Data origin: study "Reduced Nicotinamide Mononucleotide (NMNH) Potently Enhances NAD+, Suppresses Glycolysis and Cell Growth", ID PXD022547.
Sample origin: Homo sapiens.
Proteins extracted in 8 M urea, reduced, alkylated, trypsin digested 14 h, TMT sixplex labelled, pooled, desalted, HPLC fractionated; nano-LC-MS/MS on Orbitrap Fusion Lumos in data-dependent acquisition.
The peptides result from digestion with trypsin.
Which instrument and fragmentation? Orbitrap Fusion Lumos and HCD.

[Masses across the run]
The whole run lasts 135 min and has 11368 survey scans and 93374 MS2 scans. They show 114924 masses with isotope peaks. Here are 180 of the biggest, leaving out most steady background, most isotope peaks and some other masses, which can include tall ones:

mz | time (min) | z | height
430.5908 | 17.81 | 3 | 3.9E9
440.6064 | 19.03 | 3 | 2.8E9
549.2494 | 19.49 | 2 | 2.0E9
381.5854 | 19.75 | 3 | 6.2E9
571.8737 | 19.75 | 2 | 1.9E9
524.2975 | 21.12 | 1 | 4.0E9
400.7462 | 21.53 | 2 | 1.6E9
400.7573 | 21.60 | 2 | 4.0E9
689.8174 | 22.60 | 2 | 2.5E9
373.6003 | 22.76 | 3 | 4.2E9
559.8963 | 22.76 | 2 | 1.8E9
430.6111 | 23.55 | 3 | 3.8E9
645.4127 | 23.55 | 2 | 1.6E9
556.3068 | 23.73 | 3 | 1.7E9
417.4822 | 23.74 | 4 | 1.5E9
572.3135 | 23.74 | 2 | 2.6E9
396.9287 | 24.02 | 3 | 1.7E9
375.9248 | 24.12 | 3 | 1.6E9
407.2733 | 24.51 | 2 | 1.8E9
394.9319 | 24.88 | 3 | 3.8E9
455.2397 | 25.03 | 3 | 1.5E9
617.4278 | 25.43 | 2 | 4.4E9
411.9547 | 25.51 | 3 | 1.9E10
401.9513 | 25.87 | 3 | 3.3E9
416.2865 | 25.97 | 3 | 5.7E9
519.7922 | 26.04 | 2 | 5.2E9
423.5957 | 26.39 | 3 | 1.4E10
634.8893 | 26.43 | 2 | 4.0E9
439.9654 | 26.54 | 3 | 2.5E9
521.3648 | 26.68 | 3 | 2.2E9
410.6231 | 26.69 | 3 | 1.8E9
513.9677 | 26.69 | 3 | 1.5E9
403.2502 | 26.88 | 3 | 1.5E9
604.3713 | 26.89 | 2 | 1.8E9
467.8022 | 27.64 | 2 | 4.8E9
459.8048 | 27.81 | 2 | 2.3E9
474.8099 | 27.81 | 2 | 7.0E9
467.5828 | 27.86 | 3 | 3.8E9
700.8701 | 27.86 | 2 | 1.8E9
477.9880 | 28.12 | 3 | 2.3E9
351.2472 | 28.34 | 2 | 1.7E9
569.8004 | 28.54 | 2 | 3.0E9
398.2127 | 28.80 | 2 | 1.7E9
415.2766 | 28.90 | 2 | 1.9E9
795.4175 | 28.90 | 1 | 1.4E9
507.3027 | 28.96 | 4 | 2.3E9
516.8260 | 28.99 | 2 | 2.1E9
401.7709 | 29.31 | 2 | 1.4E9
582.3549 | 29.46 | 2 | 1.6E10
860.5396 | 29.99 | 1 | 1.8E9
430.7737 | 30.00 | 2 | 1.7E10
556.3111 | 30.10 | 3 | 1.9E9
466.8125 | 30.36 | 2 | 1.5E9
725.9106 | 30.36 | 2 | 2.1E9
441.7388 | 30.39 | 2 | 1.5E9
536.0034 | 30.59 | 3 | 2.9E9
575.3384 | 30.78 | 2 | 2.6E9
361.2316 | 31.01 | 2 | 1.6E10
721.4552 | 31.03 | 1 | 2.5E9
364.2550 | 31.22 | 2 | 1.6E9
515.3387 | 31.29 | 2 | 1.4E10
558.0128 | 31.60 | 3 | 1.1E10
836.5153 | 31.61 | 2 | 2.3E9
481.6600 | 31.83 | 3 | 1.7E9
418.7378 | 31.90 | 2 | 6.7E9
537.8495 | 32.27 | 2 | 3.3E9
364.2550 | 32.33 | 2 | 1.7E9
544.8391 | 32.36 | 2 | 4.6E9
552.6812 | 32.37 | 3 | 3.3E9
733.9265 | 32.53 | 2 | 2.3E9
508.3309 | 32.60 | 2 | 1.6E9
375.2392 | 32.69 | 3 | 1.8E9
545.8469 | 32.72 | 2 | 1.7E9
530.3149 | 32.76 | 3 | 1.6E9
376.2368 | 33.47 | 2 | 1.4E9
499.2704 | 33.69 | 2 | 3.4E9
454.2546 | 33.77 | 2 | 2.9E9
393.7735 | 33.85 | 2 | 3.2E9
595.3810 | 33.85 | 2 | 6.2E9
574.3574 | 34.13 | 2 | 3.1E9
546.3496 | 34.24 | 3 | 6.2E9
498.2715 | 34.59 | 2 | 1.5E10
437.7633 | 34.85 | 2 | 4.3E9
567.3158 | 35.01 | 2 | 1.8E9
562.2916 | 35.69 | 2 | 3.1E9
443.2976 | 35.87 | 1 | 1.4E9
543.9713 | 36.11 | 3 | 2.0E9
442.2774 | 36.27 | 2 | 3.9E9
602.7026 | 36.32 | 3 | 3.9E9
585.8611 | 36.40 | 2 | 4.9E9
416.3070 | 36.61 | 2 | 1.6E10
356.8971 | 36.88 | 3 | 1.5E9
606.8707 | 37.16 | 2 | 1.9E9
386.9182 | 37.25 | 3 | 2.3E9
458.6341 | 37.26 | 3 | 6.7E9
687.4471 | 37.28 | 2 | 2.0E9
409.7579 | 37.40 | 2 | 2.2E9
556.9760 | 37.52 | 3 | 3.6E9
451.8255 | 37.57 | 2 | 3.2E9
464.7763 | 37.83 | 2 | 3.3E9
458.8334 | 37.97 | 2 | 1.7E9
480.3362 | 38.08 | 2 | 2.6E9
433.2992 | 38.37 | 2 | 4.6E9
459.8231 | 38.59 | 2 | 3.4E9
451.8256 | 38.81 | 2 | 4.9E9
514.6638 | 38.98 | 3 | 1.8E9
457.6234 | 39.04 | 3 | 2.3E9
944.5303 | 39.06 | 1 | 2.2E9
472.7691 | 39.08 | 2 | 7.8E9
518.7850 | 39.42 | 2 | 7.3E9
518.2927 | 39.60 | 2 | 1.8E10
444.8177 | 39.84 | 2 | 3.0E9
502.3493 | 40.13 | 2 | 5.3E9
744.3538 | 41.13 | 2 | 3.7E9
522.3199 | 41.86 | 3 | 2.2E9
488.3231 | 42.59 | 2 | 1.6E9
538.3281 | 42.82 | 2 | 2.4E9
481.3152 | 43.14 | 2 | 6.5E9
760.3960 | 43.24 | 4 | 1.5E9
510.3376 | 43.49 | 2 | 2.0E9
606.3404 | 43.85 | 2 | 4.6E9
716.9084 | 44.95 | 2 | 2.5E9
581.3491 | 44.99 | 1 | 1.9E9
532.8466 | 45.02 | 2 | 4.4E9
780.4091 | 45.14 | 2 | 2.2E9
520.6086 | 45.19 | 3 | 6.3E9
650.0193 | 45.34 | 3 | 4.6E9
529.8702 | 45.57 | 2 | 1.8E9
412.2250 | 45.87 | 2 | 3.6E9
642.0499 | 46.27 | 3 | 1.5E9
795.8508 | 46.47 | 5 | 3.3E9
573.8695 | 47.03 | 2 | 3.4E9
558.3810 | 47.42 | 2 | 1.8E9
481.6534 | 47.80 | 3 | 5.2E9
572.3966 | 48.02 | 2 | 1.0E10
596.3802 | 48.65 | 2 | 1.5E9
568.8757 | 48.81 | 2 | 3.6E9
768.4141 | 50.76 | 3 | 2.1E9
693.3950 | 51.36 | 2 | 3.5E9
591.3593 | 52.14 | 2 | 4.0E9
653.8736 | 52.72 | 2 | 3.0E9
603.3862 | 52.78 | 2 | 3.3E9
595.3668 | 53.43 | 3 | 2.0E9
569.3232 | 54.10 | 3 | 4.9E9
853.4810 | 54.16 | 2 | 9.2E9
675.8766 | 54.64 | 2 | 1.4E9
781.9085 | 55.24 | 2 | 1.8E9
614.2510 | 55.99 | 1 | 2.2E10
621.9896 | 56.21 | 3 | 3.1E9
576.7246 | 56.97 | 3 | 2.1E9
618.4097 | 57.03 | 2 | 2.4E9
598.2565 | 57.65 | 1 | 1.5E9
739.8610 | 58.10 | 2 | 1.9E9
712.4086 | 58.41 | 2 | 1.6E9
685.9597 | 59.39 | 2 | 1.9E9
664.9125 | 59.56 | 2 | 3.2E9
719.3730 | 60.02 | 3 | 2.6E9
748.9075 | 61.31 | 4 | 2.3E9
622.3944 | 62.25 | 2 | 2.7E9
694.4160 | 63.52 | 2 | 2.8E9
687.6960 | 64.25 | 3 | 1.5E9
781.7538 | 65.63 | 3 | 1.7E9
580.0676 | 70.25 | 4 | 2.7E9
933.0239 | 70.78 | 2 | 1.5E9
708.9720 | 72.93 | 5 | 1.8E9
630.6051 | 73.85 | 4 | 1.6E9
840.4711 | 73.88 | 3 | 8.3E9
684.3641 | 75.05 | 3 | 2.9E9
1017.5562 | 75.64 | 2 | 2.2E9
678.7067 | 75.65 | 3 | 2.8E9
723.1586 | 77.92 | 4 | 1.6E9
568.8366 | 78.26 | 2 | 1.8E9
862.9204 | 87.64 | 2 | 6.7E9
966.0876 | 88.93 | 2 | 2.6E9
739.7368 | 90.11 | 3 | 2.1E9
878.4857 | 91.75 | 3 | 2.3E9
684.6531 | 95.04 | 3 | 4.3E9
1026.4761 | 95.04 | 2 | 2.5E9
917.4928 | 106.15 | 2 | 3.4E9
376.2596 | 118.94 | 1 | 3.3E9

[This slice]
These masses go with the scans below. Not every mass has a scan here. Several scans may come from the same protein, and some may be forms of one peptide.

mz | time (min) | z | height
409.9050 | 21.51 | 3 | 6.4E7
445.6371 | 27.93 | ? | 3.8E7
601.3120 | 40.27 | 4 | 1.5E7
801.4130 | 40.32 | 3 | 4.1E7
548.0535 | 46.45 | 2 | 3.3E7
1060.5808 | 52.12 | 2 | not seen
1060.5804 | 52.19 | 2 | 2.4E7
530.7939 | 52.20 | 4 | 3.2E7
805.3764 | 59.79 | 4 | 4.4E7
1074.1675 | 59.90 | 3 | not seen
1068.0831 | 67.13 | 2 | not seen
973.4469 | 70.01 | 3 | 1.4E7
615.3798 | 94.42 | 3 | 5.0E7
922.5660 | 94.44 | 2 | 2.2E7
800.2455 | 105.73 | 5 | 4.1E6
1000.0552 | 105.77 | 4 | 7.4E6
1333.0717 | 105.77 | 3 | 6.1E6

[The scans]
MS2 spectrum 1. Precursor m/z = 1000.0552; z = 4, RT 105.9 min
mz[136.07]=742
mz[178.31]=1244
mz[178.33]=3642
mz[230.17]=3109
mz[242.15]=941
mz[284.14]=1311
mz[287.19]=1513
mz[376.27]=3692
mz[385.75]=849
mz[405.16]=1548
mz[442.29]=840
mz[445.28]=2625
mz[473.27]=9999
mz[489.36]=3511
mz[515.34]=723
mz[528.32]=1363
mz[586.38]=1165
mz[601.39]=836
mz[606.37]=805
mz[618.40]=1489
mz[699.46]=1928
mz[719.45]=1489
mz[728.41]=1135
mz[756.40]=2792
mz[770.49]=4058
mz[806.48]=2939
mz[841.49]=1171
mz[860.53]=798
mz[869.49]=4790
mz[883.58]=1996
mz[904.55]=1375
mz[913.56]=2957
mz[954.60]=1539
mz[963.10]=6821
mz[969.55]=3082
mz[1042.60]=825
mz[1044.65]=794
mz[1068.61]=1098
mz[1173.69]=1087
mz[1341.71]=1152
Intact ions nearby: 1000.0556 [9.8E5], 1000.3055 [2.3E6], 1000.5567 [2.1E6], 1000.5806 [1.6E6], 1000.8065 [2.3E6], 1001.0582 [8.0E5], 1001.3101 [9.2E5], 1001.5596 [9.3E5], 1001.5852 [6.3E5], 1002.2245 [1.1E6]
Labelled peaks:
m/z 376.27: y1
m/z 489.36: y2
m/z 618.40: y3
m/z 719.45: y4
m/z 806.48: y5
m/z 969.55: y6
m/z 1068.61: y7
m/z 1341.71: y10
m/z 515.34: b3
m/z 586.38: b4
m/z 699.46: b5
m/z 770.49: b6
m/z 883.58: b7
m/z 954.60: b8
m/z 913.56: b14++
m/z 963.10: b15++
m/z 601.39: y3-NH3
m/z 904.55: b14-H2O++
m/z 405.16: internal-PFC[Carbamidomethyl]
m/z 136.07: immonium Y
m/z 230.17: intact tag
Call: [TMT6plex]-TALALAIAQELGSK[TMT6plex]VPFC[Carbamidomethyl]PMVGSEVYSTEIK[TMT6plex]
Reliability: 0.99
Protein: RuvB-like 1 (RUVBL1, Q9Y265)

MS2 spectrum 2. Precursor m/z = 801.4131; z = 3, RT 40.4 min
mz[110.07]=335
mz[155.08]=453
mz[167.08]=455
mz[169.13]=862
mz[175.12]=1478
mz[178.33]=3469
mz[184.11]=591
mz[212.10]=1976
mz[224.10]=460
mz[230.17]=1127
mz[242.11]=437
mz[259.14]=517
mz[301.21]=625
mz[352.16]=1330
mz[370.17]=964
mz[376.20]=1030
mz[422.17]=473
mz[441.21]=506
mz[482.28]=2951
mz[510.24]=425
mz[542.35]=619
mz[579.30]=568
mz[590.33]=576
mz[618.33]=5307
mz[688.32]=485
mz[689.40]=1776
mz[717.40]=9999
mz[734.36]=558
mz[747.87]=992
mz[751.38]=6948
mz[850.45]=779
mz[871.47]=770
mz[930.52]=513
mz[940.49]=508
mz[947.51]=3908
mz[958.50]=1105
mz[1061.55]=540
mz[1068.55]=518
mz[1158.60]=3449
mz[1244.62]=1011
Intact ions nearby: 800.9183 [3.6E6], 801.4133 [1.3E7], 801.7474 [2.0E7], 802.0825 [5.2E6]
Labelled peaks:
m/z 175.12: y1
m/z 482.28: y4
m/z 751.38: y7
m/z 376.20: y7++
m/z 850.45: y8
m/z 947.51: y9
m/z 1061.55: y10
m/z 1158.60: y11
m/z 301.21: b1
m/z 618.33: b4
m/z 717.40: b5
m/z 871.47: b7
m/z 958.50: b8
m/z 1244.62: b11
m/z 579.30: y5-H2O
m/z 734.36: y7-NH3
m/z 940.49: b8-H2O
m/z 1068.55: b9-H2O
m/z 689.40: a5
m/z 930.52: a8
m/z 155.08: internal-PG
m/z 184.11: internal-PN-CO
m/z 212.10: internal-PN
m/z 224.10: internal-PGS-H2O
m/z 242.11: internal-PGS
m/z 370.17: internal-PGSQ
m/z 441.21: internal-PGSQA
m/z 110.07: immonium H
m/z 230.17: intact tag
Call: [TMT6plex]-ATSEVPGSQASPNPVPGDGLHR
Reliability: 0.99
Protein: Target of EGR1 protein 1 (TOE1, Q96GM8)

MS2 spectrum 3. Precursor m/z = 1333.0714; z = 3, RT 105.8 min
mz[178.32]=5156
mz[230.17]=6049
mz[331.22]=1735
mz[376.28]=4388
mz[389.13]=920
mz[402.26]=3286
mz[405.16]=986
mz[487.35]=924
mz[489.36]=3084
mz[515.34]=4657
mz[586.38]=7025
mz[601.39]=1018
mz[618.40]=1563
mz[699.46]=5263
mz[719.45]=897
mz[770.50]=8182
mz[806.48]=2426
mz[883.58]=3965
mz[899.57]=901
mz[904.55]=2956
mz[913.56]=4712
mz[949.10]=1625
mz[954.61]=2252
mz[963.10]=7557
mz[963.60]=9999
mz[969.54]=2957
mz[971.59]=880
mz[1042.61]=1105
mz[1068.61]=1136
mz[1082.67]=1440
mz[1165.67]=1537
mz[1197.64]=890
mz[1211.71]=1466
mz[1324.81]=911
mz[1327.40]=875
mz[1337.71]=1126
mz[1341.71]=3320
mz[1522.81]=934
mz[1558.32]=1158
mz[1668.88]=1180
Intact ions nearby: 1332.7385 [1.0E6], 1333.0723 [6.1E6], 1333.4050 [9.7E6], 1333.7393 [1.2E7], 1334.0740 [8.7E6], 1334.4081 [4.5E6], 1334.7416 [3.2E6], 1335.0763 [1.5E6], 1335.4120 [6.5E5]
Same neutral mass as scan 1, in a different charge state and at about the same time. Recurring here: scan 1's y1, y2, y3, y4, y5, y6, y7 and y10.
Labelled peaks:
m/z 376.28: y1
m/z 489.36: y2
m/z 618.40: y3
m/z 719.45: y4
m/z 806.48: y5
m/z 969.54: y6
m/z 1068.61: y7
m/z 1341.71: y10
m/z 1668.88: y13
m/z 331.22: b1
m/z 402.26: b2
m/z 515.34: b3
m/z 586.38: b4
m/z 699.46: b5
m/z 770.50: b6
m/z 883.58: b7
m/z 954.61: b8
m/z 1082.67: b9
m/z 1211.71: b10
m/z 1324.81: b11
m/z 913.56: b14++
m/z 963.10: b15++
m/z 904.55: b14-H2O++
m/z 487.35: a3
m/z 1327.40: precursor-NH3+++
m/z 389.13: internal-C[Carbamidomethyl]PM
m/z 405.16: internal-PFC[Carbamidomethyl]
m/z 601.39: internal-GSK[TMT6plex]V
m/z 230.17: intact tag
m/z 963.60: b15++ isotope
Call: [TMT6plex]-TALALAIAQELGSK[TMT6plex]VPFC[Carbamidomethyl]PMVGSEVYSTEIK[TMT6plex]
Reliability: 0.99
Protein: RuvB-like 1 (RUVBL1, Q9Y265)

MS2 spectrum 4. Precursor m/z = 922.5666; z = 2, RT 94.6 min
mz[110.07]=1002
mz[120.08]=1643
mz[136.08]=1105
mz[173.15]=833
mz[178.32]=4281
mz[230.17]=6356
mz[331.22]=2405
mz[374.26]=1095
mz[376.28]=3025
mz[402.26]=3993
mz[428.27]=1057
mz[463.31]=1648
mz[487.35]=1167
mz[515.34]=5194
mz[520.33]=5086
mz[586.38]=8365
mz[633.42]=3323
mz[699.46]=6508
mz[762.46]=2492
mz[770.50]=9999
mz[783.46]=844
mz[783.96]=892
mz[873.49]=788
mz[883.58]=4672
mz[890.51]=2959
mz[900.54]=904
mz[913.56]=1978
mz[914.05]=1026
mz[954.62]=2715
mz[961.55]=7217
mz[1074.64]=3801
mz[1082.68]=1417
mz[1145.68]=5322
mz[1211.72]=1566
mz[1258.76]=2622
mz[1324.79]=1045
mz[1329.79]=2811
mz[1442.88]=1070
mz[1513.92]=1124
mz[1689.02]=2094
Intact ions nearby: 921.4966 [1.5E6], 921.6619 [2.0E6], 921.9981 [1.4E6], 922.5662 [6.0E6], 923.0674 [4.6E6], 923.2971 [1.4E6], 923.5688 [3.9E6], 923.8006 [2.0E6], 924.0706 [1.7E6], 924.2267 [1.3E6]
Compared with scan 1, the neutral mass is about 2153.07 Da lighter. Shared peaks include scan 1's b3, b4, b5, b6, b7, b8 and y1.
Labelled peaks:
m/z 376.28: y1
m/z 463.31: y2
m/z 520.33: y3
m/z 633.42: y4
m/z 762.46: y5
m/z 890.51: y6
m/z 961.55: y7
m/z 1074.64: y8
m/z 1145.68: y9
m/z 1258.76: y10
m/z 1329.79: y11
m/z 1442.88: y12
m/z 1513.92: y13
m/z 331.22: b1
m/z 402.26: b2
m/z 515.34: b3
m/z 586.38: b4
m/z 699.46: b5
m/z 770.50: b6
m/z 883.58: b7
m/z 954.62: b8
m/z 1082.68: b9
m/z 1211.72: b10
m/z 873.49: y6-NH3
m/z 374.26: a2
m/z 487.35: a3
m/z 913.56: precursor-H2O++
m/z 914.05: precursor-NH3++
m/z 230.17: intact tag
Call: [TMT6plex]-TALALAIAQELGSK[TMT6plex]
Reliability: 0.99
Protein: RuvB-like 1 (RUVBL1, Q9Y265)

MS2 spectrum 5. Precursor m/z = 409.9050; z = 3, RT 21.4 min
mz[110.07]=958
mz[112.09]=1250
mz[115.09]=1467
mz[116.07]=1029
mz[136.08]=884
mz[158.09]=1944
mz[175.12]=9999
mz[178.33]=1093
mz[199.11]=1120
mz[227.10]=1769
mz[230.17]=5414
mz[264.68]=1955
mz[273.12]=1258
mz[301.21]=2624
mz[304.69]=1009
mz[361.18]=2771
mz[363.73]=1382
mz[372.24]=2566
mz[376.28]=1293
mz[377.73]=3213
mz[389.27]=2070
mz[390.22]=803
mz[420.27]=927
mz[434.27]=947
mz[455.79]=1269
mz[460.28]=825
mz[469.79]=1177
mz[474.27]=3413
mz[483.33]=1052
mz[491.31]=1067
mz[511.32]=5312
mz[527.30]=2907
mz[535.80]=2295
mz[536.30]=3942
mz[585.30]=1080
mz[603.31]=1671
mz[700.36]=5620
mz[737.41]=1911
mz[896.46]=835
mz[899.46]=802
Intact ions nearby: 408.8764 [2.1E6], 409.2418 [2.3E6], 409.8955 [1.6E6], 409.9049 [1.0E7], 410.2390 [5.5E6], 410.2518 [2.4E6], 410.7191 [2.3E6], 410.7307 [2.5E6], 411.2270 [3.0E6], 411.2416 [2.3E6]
Labelled peaks:
m/z 175.12: y1
m/z 361.18: y3
m/z 474.27: y4
m/z 603.31: y5
m/z 700.36: y6
m/z 301.21: b1
m/z 372.24: b2
m/z 264.68: b3++
m/z 377.73: b5++
m/z 434.27: b6++
m/z 469.79: b7++
m/z 527.30: b8++
m/z 158.09: y1-NH3
m/z 273.12: y2-NH3
m/z 585.30: y5-H2O
m/z 511.32: b3-NH3
m/z 304.69: b4-NH3++
m/z 737.41: b5-NH3
m/z 199.11: internal-PE-CO
m/z 227.10: internal-PE
m/z 112.09: immonium R-NH3
m/z 230.17: intact tag
Call: [TMT6plex]-AARPEIADR
Reliability: 0.99
Protein: Target of EGR1 protein 1 (TOE1, Q96GM8)

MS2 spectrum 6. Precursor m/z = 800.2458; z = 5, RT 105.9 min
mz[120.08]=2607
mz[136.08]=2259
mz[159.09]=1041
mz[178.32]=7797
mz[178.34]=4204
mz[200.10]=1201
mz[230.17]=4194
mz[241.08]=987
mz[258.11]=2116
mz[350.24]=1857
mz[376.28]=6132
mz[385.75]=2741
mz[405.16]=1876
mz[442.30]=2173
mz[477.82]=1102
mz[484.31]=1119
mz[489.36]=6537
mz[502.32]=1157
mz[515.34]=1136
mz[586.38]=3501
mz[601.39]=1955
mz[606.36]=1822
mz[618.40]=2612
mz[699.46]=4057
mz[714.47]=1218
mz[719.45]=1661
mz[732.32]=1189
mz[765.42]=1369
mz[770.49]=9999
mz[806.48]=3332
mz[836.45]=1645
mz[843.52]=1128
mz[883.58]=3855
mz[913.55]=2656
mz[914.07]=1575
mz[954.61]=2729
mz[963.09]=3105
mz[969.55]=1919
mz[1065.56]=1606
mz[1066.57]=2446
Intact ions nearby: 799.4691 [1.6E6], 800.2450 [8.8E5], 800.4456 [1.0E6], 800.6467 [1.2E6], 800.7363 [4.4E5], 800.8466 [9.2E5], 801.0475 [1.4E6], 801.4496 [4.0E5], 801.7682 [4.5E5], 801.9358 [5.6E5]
The same neutral mass as scan 3, in a different charge state and at about the same time. Recurring here: that scan's b14++, b15++, y1, y2, y3, y4, y5 and y6.
Labelled peaks:
m/z 376.28: y1
m/z 489.36: y2
m/z 618.40: y3
m/z 719.45: y4
m/z 806.48: y5
m/z 969.55: y6
m/z 515.34: b3
m/z 586.38: b4
m/z 699.46: b5
m/z 770.49: b6
m/z 883.58: b7
m/z 954.61: b8
m/z 913.55: b14++
m/z 963.09: b15++
m/z 200.10: internal-AQ
m/z 258.11: internal-QE
m/z 405.16: internal-PFC[Carbamidomethyl]
m/z 484.31: internal-GSK[TMT6plex]-H2O
m/z 502.32: internal-GSK[TMT6plex]
m/z 601.39: internal-GSK[TMT6plex]V
m/z 120.08: immonium F
m/z 136.08: immonium Y
m/z 230.17: intact tag
Call: [TMT6plex]-TALALAIAQELGSK[TMT6plex]VPFC[Carbamidomethyl]PMVGSEVYSTEIK[TMT6plex]
Reliability: 0.90
Protein: RuvB-like 1 (RUVBL1, Q9Y265)

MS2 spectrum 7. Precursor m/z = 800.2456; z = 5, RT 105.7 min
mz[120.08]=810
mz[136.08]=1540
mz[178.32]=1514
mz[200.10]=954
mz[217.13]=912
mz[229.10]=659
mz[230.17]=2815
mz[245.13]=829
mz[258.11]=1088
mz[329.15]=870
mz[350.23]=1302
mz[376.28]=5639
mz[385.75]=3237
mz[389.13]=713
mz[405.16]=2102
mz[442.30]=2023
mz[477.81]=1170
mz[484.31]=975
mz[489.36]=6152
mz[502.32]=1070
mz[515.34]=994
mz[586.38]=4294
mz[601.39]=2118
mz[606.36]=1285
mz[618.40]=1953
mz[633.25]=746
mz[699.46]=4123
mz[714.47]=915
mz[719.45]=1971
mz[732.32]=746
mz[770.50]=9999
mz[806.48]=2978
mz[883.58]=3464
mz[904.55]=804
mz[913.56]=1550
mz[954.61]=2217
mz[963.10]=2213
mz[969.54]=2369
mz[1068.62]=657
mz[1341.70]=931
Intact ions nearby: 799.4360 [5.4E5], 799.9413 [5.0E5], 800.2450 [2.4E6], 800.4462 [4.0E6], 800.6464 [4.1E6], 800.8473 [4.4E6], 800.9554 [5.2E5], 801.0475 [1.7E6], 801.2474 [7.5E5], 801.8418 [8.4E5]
Same neutral mass as scan 1, at another charge and at about the same time. Shared peaks include scan 1's y1, y2, y3, y4, y5, y6, y7 and y10.
Labelled peaks:
m/z 376.28: y1
m/z 489.36: y2
m/z 618.40: y3
m/z 719.45: y4
m/z 806.48: y5
m/z 969.54: y6
m/z 1068.62: y7
m/z 1341.70: y10
m/z 515.34: b3
m/z 586.38: b4
m/z 699.46: b5
m/z 770.50: b6
m/z 883.58: b7
m/z 954.61: b8
m/z 913.56: b14++
m/z 963.10: b15++
m/z 904.55: b14-H2O++
m/z 200.10: internal-AQ
m/z 217.13: internal-PF-CO
m/z 229.10: internal-PM
m/z 245.13: internal-PF
m/z 258.11: internal-QE
m/z 329.15: internal-AQE
m/z 389.13: internal-C[Carbamidomethyl]PM
m/z 405.16: internal-PFC[Carbamidomethyl]
m/z 484.31: internal-GSK[TMT6plex]-H2O
m/z 502.32: internal-GSK[TMT6plex]
m/z 601.39: internal-GSK[TMT6plex]V
m/z 633.25: internal-PFC[Carbamidomethyl]PM
m/z 732.32: internal-PFC[Carbamidomethyl]PMV
m/z 120.08: immonium F
m/z 136.08: immonium Y
m/z 230.17: intact tag
Call: [TMT6plex]-TALALAIAQELGSK[TMT6plex]VPFC[Carbamidomethyl]PMVGSEVYSTEIK[TMT6plex]
Reliability: 0.99
Protein: RuvB-like 1 (RUVBL1, Q9Y265)

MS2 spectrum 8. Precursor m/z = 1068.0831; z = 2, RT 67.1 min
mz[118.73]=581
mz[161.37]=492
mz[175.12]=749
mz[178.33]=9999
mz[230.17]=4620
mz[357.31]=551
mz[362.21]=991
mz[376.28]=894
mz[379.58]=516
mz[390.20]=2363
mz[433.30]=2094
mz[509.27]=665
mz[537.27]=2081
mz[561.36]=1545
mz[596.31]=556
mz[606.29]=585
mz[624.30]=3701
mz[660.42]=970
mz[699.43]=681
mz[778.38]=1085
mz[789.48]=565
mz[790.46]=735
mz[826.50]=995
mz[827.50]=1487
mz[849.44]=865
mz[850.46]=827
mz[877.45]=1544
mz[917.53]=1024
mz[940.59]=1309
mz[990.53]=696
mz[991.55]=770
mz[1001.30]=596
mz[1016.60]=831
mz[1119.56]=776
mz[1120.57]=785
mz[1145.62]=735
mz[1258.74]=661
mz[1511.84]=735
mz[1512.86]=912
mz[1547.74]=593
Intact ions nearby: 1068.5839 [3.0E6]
Labelled peaks:
m/z 376.28: y1
m/z 433.30: y2
m/z 561.36: y3
m/z 660.42: y4
m/z 789.48: y5
m/z 917.53: y6
m/z 1016.60: y7
m/z 1145.62: y8
m/z 1258.74: y9
m/z 1511.84: y12
m/z 390.20: b1
m/z 537.27: b2
m/z 624.30: b3
m/z 778.38: b5
m/z 877.45: b6
m/z 990.53: b7
m/z 1119.56: b8
m/z 606.29: b3-H2O
m/z 362.21: a1
m/z 509.27: a2
m/z 596.31: a3
m/z 230.17: intact tag
m/z 1120.57: b8 isotope
Call: [TMT6plex]-C[Carbamidomethyl]FSPGVIEVQEVQGK[TMT6plex]
Reliability: 0.99
Protein: DNA-directed RNA polymerases I and III subunit RPAC1 (POLR1C, O15160)

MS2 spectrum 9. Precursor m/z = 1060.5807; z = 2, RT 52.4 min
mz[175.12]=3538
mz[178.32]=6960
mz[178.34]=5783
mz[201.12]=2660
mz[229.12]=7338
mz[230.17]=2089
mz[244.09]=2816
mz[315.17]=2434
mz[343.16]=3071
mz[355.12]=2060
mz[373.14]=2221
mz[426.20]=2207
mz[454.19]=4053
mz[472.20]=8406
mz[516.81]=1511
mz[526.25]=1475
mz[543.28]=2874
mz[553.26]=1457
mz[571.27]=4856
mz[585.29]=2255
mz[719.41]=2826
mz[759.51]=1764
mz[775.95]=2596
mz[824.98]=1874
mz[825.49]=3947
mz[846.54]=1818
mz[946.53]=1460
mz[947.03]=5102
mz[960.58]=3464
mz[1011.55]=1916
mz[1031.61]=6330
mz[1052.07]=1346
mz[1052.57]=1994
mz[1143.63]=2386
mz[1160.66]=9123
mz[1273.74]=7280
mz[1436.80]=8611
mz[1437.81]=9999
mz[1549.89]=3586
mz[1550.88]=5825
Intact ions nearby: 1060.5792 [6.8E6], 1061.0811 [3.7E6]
Labelled peaks:
m/z 175.12: y1
m/z 759.51: y5
m/z 846.54: y6
m/z 960.58: y7
m/z 1031.61: y8
m/z 1160.66: y9
m/z 1273.74: y10
m/z 1436.80: y11
m/z 1549.89: y12
m/z 824.98: y13++
m/z 946.53: y16++
m/z 229.12: b2
m/z 472.20: b5
m/z 571.27: b6
m/z 1143.63: y9-NH3
m/z 454.19: b5-H2O
m/z 553.26: b6-H2O
m/z 201.12: a2
m/z 543.28: a6
m/z 1052.07: precursor-NH3++
m/z 244.09: internal-AGD
m/z 315.17: internal-SGAV
m/z 343.16: internal-AGDV
m/z 373.14: internal-EAGD
m/z 230.17: intact tag
m/z 1052.57: precursor-NH3++ isotope
m/z 1437.81: y11 isotope
m/z 1550.88: y12 isotope
Call: VEAGDVIYIEANSGAVK[TMT6plex]R
Reliability: 0.99
Protein: RuvB-like 1 (RUVBL1, Q9Y265)

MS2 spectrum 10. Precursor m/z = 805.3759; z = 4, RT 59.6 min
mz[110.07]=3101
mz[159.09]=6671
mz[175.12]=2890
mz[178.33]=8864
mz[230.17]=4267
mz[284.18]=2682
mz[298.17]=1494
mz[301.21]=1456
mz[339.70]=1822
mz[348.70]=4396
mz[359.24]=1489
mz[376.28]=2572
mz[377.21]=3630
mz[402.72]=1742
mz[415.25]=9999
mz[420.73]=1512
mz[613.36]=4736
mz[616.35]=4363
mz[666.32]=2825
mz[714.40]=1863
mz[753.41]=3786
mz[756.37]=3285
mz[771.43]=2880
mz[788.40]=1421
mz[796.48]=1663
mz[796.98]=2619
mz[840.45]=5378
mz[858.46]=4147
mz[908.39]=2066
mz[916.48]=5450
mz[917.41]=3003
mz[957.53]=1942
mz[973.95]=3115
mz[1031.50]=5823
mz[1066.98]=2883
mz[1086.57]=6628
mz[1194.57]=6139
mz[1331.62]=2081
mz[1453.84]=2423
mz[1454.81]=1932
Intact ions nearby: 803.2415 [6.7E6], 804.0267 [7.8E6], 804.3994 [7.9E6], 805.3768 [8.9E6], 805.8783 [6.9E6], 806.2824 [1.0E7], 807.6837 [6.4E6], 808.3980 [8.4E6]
Labelled peaks:
m/z 175.12: y1
m/z 359.24: y3
m/z 616.35: y5
m/z 753.41: y6
m/z 377.21: y6++
m/z 916.48: y7
m/z 1031.50: y8
m/z 1194.57: y9
m/z 1331.62: y10
m/z 666.32: y10++
m/z 917.41: y14++
m/z 973.95: y15++
m/z 1066.98: y16++
m/z 301.21: b1
m/z 415.25: b2
m/z 613.36: b4
m/z 714.40: b5
m/z 771.43: b6
m/z 858.46: b7
m/z 957.53: b8
m/z 1086.57: b9
m/z 908.39: y14-H2O++
m/z 840.45: b7-H2O
m/z 110.07: immonium H
m/z 159.09: immonium W
m/z 230.17: intact tag
Call: [TMT6plex]-ANPTTGSVEWLEEDEHYDYHQEIAR
Reliability: 0.99
Protein: Protein arginine N-methyltransferase 7 (PRMT7, Q9NVM4)

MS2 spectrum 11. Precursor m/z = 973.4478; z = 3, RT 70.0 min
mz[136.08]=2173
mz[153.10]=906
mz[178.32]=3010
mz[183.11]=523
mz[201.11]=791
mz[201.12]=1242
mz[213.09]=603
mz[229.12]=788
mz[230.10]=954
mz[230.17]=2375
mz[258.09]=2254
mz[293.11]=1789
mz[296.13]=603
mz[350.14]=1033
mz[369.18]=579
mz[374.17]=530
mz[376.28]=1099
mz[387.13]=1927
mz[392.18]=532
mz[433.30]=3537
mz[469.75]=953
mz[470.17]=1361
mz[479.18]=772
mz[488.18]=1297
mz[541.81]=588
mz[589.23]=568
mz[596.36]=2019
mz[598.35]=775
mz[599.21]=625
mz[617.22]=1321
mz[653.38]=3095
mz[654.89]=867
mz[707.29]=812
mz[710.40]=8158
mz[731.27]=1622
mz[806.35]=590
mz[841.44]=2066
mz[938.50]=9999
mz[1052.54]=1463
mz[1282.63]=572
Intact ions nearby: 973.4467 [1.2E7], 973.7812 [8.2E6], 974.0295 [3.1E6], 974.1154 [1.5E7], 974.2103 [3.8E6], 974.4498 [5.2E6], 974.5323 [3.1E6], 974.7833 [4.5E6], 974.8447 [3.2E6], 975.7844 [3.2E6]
Labelled peaks:
m/z 376.28: y1
m/z 433.30: y2
m/z 596.36: y3
m/z 653.38: y4
m/z 710.40: y5
m/z 841.44: y6
m/z 938.50: y7
m/z 469.75: y7++
m/z 1052.54: y8
m/z 1282.63: y10
m/z 229.12: b2
m/z 392.18: b3
m/z 707.29: b6
m/z 806.35: b7
m/z 374.17: b3-H2O
m/z 201.12: a2
m/z 230.10: internal-PC[Carbamidomethyl]-CO
m/z 258.09: internal-PC[Carbamidomethyl]
m/z 293.11: internal-YE
m/z 350.14: internal-YEG
m/z 387.13: internal-PC[Carbamidomethyl]E
m/z 479.18: internal-YEGE
m/z 488.18: internal-TPC[Carbamidomethyl]E
m/z 617.22: internal-PC[Carbamidomethyl]ETE
m/z 731.27: internal-PC[Carbamidomethyl]ETEN
m/z 136.08: immonium Y
m/z 230.17: intact tag
Call: EVYEGEVTELTPC[Carbamidomethyl]ETENPMGGYGK[TMT6plex]
Reliability: 0.99
Protein: RuvB-like 1 (RUVBL1, Q9Y265)

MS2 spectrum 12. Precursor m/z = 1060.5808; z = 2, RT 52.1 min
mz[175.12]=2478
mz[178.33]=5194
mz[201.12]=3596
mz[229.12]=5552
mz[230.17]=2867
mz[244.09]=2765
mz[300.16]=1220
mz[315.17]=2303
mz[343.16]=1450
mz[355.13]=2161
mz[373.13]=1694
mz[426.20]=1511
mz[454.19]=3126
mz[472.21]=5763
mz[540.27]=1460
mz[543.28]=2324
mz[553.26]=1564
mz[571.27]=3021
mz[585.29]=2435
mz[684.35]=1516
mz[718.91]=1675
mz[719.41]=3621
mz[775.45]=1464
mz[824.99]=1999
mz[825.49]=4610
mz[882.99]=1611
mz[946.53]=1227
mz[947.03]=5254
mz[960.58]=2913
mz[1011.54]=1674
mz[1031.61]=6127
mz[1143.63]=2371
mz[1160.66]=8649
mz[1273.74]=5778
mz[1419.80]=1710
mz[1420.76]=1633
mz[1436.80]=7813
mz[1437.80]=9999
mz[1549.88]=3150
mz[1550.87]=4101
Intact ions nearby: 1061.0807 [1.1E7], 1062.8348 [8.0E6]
The same precursor as scan 9 and at about the same time. Shared peaks include scan 9's y7, y8, y9, y10, y11, y12, y13++ and y16++.
Labelled peaks:
m/z 175.12: y1
m/z 960.58: y7
m/z 1031.61: y8
m/z 1160.66: y9
m/z 1273.74: y10
m/z 1436.80: y11
m/z 718.91: y11++
m/z 1549.88: y12
m/z 775.45: y12++
m/z 824.99: y13++
m/z 946.53: y16++
m/z 229.12: b2
m/z 300.16: b3
m/z 472.21: b5
m/z 571.27: b6
m/z 684.35: b7
m/z 1143.63: y9-NH3
m/z 1419.80: y11-NH3
m/z 454.19: b5-H2O
m/z 553.26: b6-H2O
m/z 201.12: a2
m/z 543.28: a6
m/z 244.09: internal-AGD
m/z 315.17: internal-SGAV
m/z 343.16: internal-AGDV
m/z 373.13: internal-EAGD
m/z 230.17: intact tag
m/z 1437.80: y11 isotope
m/z 1550.87: y12 isotope
Call: VEAGDVIYIEANSGAVK[TMT6plex]R
Reliability: 0.99
Protein: RuvB-like 1 (RUVBL1, Q9Y265)

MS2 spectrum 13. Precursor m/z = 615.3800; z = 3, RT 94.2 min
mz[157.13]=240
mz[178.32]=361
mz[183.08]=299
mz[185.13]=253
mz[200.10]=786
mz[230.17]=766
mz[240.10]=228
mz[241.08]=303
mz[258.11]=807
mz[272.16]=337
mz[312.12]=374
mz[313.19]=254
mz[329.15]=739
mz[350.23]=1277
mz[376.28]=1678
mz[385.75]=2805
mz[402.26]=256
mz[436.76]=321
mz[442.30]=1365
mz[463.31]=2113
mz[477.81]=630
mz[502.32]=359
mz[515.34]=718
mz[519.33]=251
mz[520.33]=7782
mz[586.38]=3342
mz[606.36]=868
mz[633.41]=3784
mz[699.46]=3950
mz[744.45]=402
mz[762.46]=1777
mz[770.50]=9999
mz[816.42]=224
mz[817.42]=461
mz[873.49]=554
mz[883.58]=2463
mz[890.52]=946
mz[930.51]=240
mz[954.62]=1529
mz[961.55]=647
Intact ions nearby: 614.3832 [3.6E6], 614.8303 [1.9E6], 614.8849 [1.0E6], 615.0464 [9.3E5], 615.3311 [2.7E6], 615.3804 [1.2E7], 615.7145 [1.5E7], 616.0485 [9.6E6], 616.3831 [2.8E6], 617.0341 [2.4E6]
Same neutral mass as scan 4, in a different charge state and at about the same time. The peaks in common include that scan's b8, y1, y2, y3, y4, y5, y6 and y7.
Labelled peaks:
m/z 376.28: y1
m/z 463.31: y2
m/z 520.33: y3
m/z 633.41: y4
m/z 762.46: y5
m/z 890.52: y6
m/z 961.55: y7
m/z 402.26: b2
m/z 515.34: b3
m/z 586.38: b4
m/z 699.46: b5
m/z 770.50: b6
m/z 883.58: b7
m/z 954.62: b8
m/z 502.32: y3-H2O
m/z 744.45: y5-H2O
m/z 873.49: y6-NH3
m/z 436.76: y6-H2O++
m/z 157.13: internal-AL-CO
m/z 185.13: internal-AL
m/z 200.10: internal-AQ
m/z 240.10: internal-QE-H2O
m/z 258.11: internal-QE
m/z 313.19: internal-IAQ
m/z 329.15: internal-AQE
m/z 230.17: intact tag
Call: [TMT6plex]-TALALAIAQELGSK[TMT6plex]
Reliability: 0.99
Protein: RuvB-like 1 (RUVBL1, Q9Y265)

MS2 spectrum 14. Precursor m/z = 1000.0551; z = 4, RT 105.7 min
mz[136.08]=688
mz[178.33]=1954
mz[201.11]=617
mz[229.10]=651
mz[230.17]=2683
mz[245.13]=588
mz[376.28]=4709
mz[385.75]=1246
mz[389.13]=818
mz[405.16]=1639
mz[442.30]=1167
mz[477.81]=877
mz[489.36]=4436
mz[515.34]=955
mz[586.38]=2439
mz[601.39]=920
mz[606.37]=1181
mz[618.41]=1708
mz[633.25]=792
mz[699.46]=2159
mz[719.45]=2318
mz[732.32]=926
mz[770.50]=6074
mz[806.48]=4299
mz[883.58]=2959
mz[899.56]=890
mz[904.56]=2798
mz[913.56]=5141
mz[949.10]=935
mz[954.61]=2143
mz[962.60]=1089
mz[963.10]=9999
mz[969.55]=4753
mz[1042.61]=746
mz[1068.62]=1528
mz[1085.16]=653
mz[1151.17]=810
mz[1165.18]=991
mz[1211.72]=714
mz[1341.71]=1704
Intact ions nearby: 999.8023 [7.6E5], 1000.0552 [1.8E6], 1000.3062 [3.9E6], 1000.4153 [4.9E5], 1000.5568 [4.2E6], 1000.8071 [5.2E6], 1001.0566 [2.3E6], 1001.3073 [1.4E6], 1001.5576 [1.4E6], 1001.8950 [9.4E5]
The same neutral mass as scan 7, in a different charge state and at about the same time. Shared peaks include scan 7's y1, y2, y3, y4, y5, y6, y7 and y10.
Labelled peaks:
m/z 376.28: y1
m/z 489.36: y2
m/z 618.41: y3
m/z 719.45: y4
m/z 806.48: y5
m/z 969.55: y6
m/z 1068.62: y7
m/z 1341.71: y10
m/z 515.34: b3
m/z 586.38: b4
m/z 699.46: b5
m/z 770.50: b6
m/z 883.58: b7
m/z 954.61: b8
m/z 1211.72: b10
m/z 913.56: b14++
m/z 963.10: b15++
m/z 1085.16: b17++
m/z 1165.18: b18++
m/z 904.56: b14-H2O++
m/z 201.11: internal-PM-CO
m/z 229.10: internal-PM
m/z 245.13: internal-PF
m/z 389.13: internal-C[Carbamidomethyl]PM
m/z 405.16: internal-PFC[Carbamidomethyl]
m/z 601.39: internal-GSK[TMT6plex]V
m/z 633.25: internal-PFC[Carbamidomethyl]PM
m/z 732.32: internal-PFC[Carbamidomethyl]PMV
m/z 136.08: immonium Y
m/z 230.17: intact tag
Call: [TMT6plex]-TALALAIAQELGSK[TMT6plex]VPFC[Carbamidomethyl]PMVGSEVYSTEIK[TMT6plex]
Reliability: 0.99
Protein: RuvB-like 1 (RUVBL1, Q9Y265)

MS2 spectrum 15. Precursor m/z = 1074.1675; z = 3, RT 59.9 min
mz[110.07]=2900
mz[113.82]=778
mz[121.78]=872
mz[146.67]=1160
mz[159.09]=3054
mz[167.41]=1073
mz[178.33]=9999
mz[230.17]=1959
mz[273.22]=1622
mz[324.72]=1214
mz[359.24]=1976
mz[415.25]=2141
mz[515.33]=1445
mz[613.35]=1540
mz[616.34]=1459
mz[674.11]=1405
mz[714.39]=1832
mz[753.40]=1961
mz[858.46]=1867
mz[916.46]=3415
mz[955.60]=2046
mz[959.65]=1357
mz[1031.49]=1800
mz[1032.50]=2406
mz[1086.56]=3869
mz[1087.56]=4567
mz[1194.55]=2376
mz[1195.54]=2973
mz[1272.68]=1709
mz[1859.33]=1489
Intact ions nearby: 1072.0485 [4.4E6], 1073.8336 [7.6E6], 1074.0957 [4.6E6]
Labelled peaks:
m/z 359.24: y3
m/z 616.34: y5
m/z 753.40: y6
m/z 916.46: y7
m/z 1031.49: y8
m/z 1194.55: y9
m/z 415.25: b2
m/z 613.35: b4
m/z 714.39: b5
m/z 858.46: b7
m/z 1086.56: b9
m/z 273.22: a1
m/z 110.07: immonium H
m/z 159.09: immonium W
m/z 230.17: intact tag
m/z 1032.50: y8 isotope
m/z 1087.56: b9 isotope
Call: [TMT6plex]-ANPTTGSVEWLEEDEHYDYHQEIAR picked at isotope +2
Reliability: 0.90
Protein: Protein arginine N-methyltransferase 7 (PRMT7, Q9NVM4)

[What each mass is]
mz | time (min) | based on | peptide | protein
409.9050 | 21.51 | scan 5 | [TMT6plex]-AARPEIADR | TOE1
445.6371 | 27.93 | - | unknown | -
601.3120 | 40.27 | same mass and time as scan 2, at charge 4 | [TMT6plex]-ATSEVPGSQASPNPVPGDGLHR | TOE1
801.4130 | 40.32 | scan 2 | [TMT6plex]-ATSEVPGSQASPNPVPGDGLHR | TOE1
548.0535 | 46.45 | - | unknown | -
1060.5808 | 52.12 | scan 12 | VEAGDVIYIEANSGAVK[TMT6plex]R | RUVBL1
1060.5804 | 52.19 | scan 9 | VEAGDVIYIEANSGAVK[TMT6plex]R | RUVBL1
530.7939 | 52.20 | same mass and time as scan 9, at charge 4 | VEAGDVIYIEANSGAVK[TMT6plex]R | RUVBL1
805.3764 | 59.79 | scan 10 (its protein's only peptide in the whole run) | [TMT6plex]-ANPTTGSVEWLEEDEHYDYHQEIAR | PRMT7 (rests on one peptide)
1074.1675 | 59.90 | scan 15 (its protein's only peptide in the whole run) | [TMT6plex]-ANPTTGSVEWLEEDEHYDYHQEIAR picked at isotope +2 | PRMT7 (rests on one peptide)
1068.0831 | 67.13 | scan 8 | [TMT6plex]-C[Carbamidomethyl]FSPGVIEVQEVQGK[TMT6plex] | POLR1C
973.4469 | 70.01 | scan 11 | EVYEGEVTELTPC[Carbamidomethyl]ETENPMGGYGK[TMT6plex] | RUVBL1
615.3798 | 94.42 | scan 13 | [TMT6plex]-TALALAIAQELGSK[TMT6plex] | RUVBL1
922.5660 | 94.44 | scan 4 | [TMT6plex]-TALALAIAQELGSK[TMT6plex] | RUVBL1
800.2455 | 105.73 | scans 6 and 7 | [TMT6plex]-TALALAIAQELGSK[TMT6plex]VPFC[Carbamidomethyl]PMVGSEVYSTEIK[TMT6plex] | RUVBL1
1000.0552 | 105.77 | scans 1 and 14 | [TMT6plex]-TALALAIAQELGSK[TMT6plex]VPFC[Carbamidomethyl]PMVGSEVYSTEIK[TMT6plex] | RUVBL1
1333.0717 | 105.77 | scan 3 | [TMT6plex]-TALALAIAQELGSK[TMT6plex]VPFC[Carbamidomethyl]PMVGSEVYSTEIK[TMT6plex] | RUVBL1

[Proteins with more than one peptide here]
- Scans 1, 3, 4, 6, 7, 9, 11, 12, 13 and 14: 4 peptides of RuvB-like 1 (RUVBL1, Q9Y265). These scans cover residues 77-107, 129-152 and 185-202 of its 456 residues.
- Scans 2 and 5: 2 peptides of Target of EGR1 protein 1 (TOE1, Q96GM8). These scans cover residues 409-439 of its 510 residues.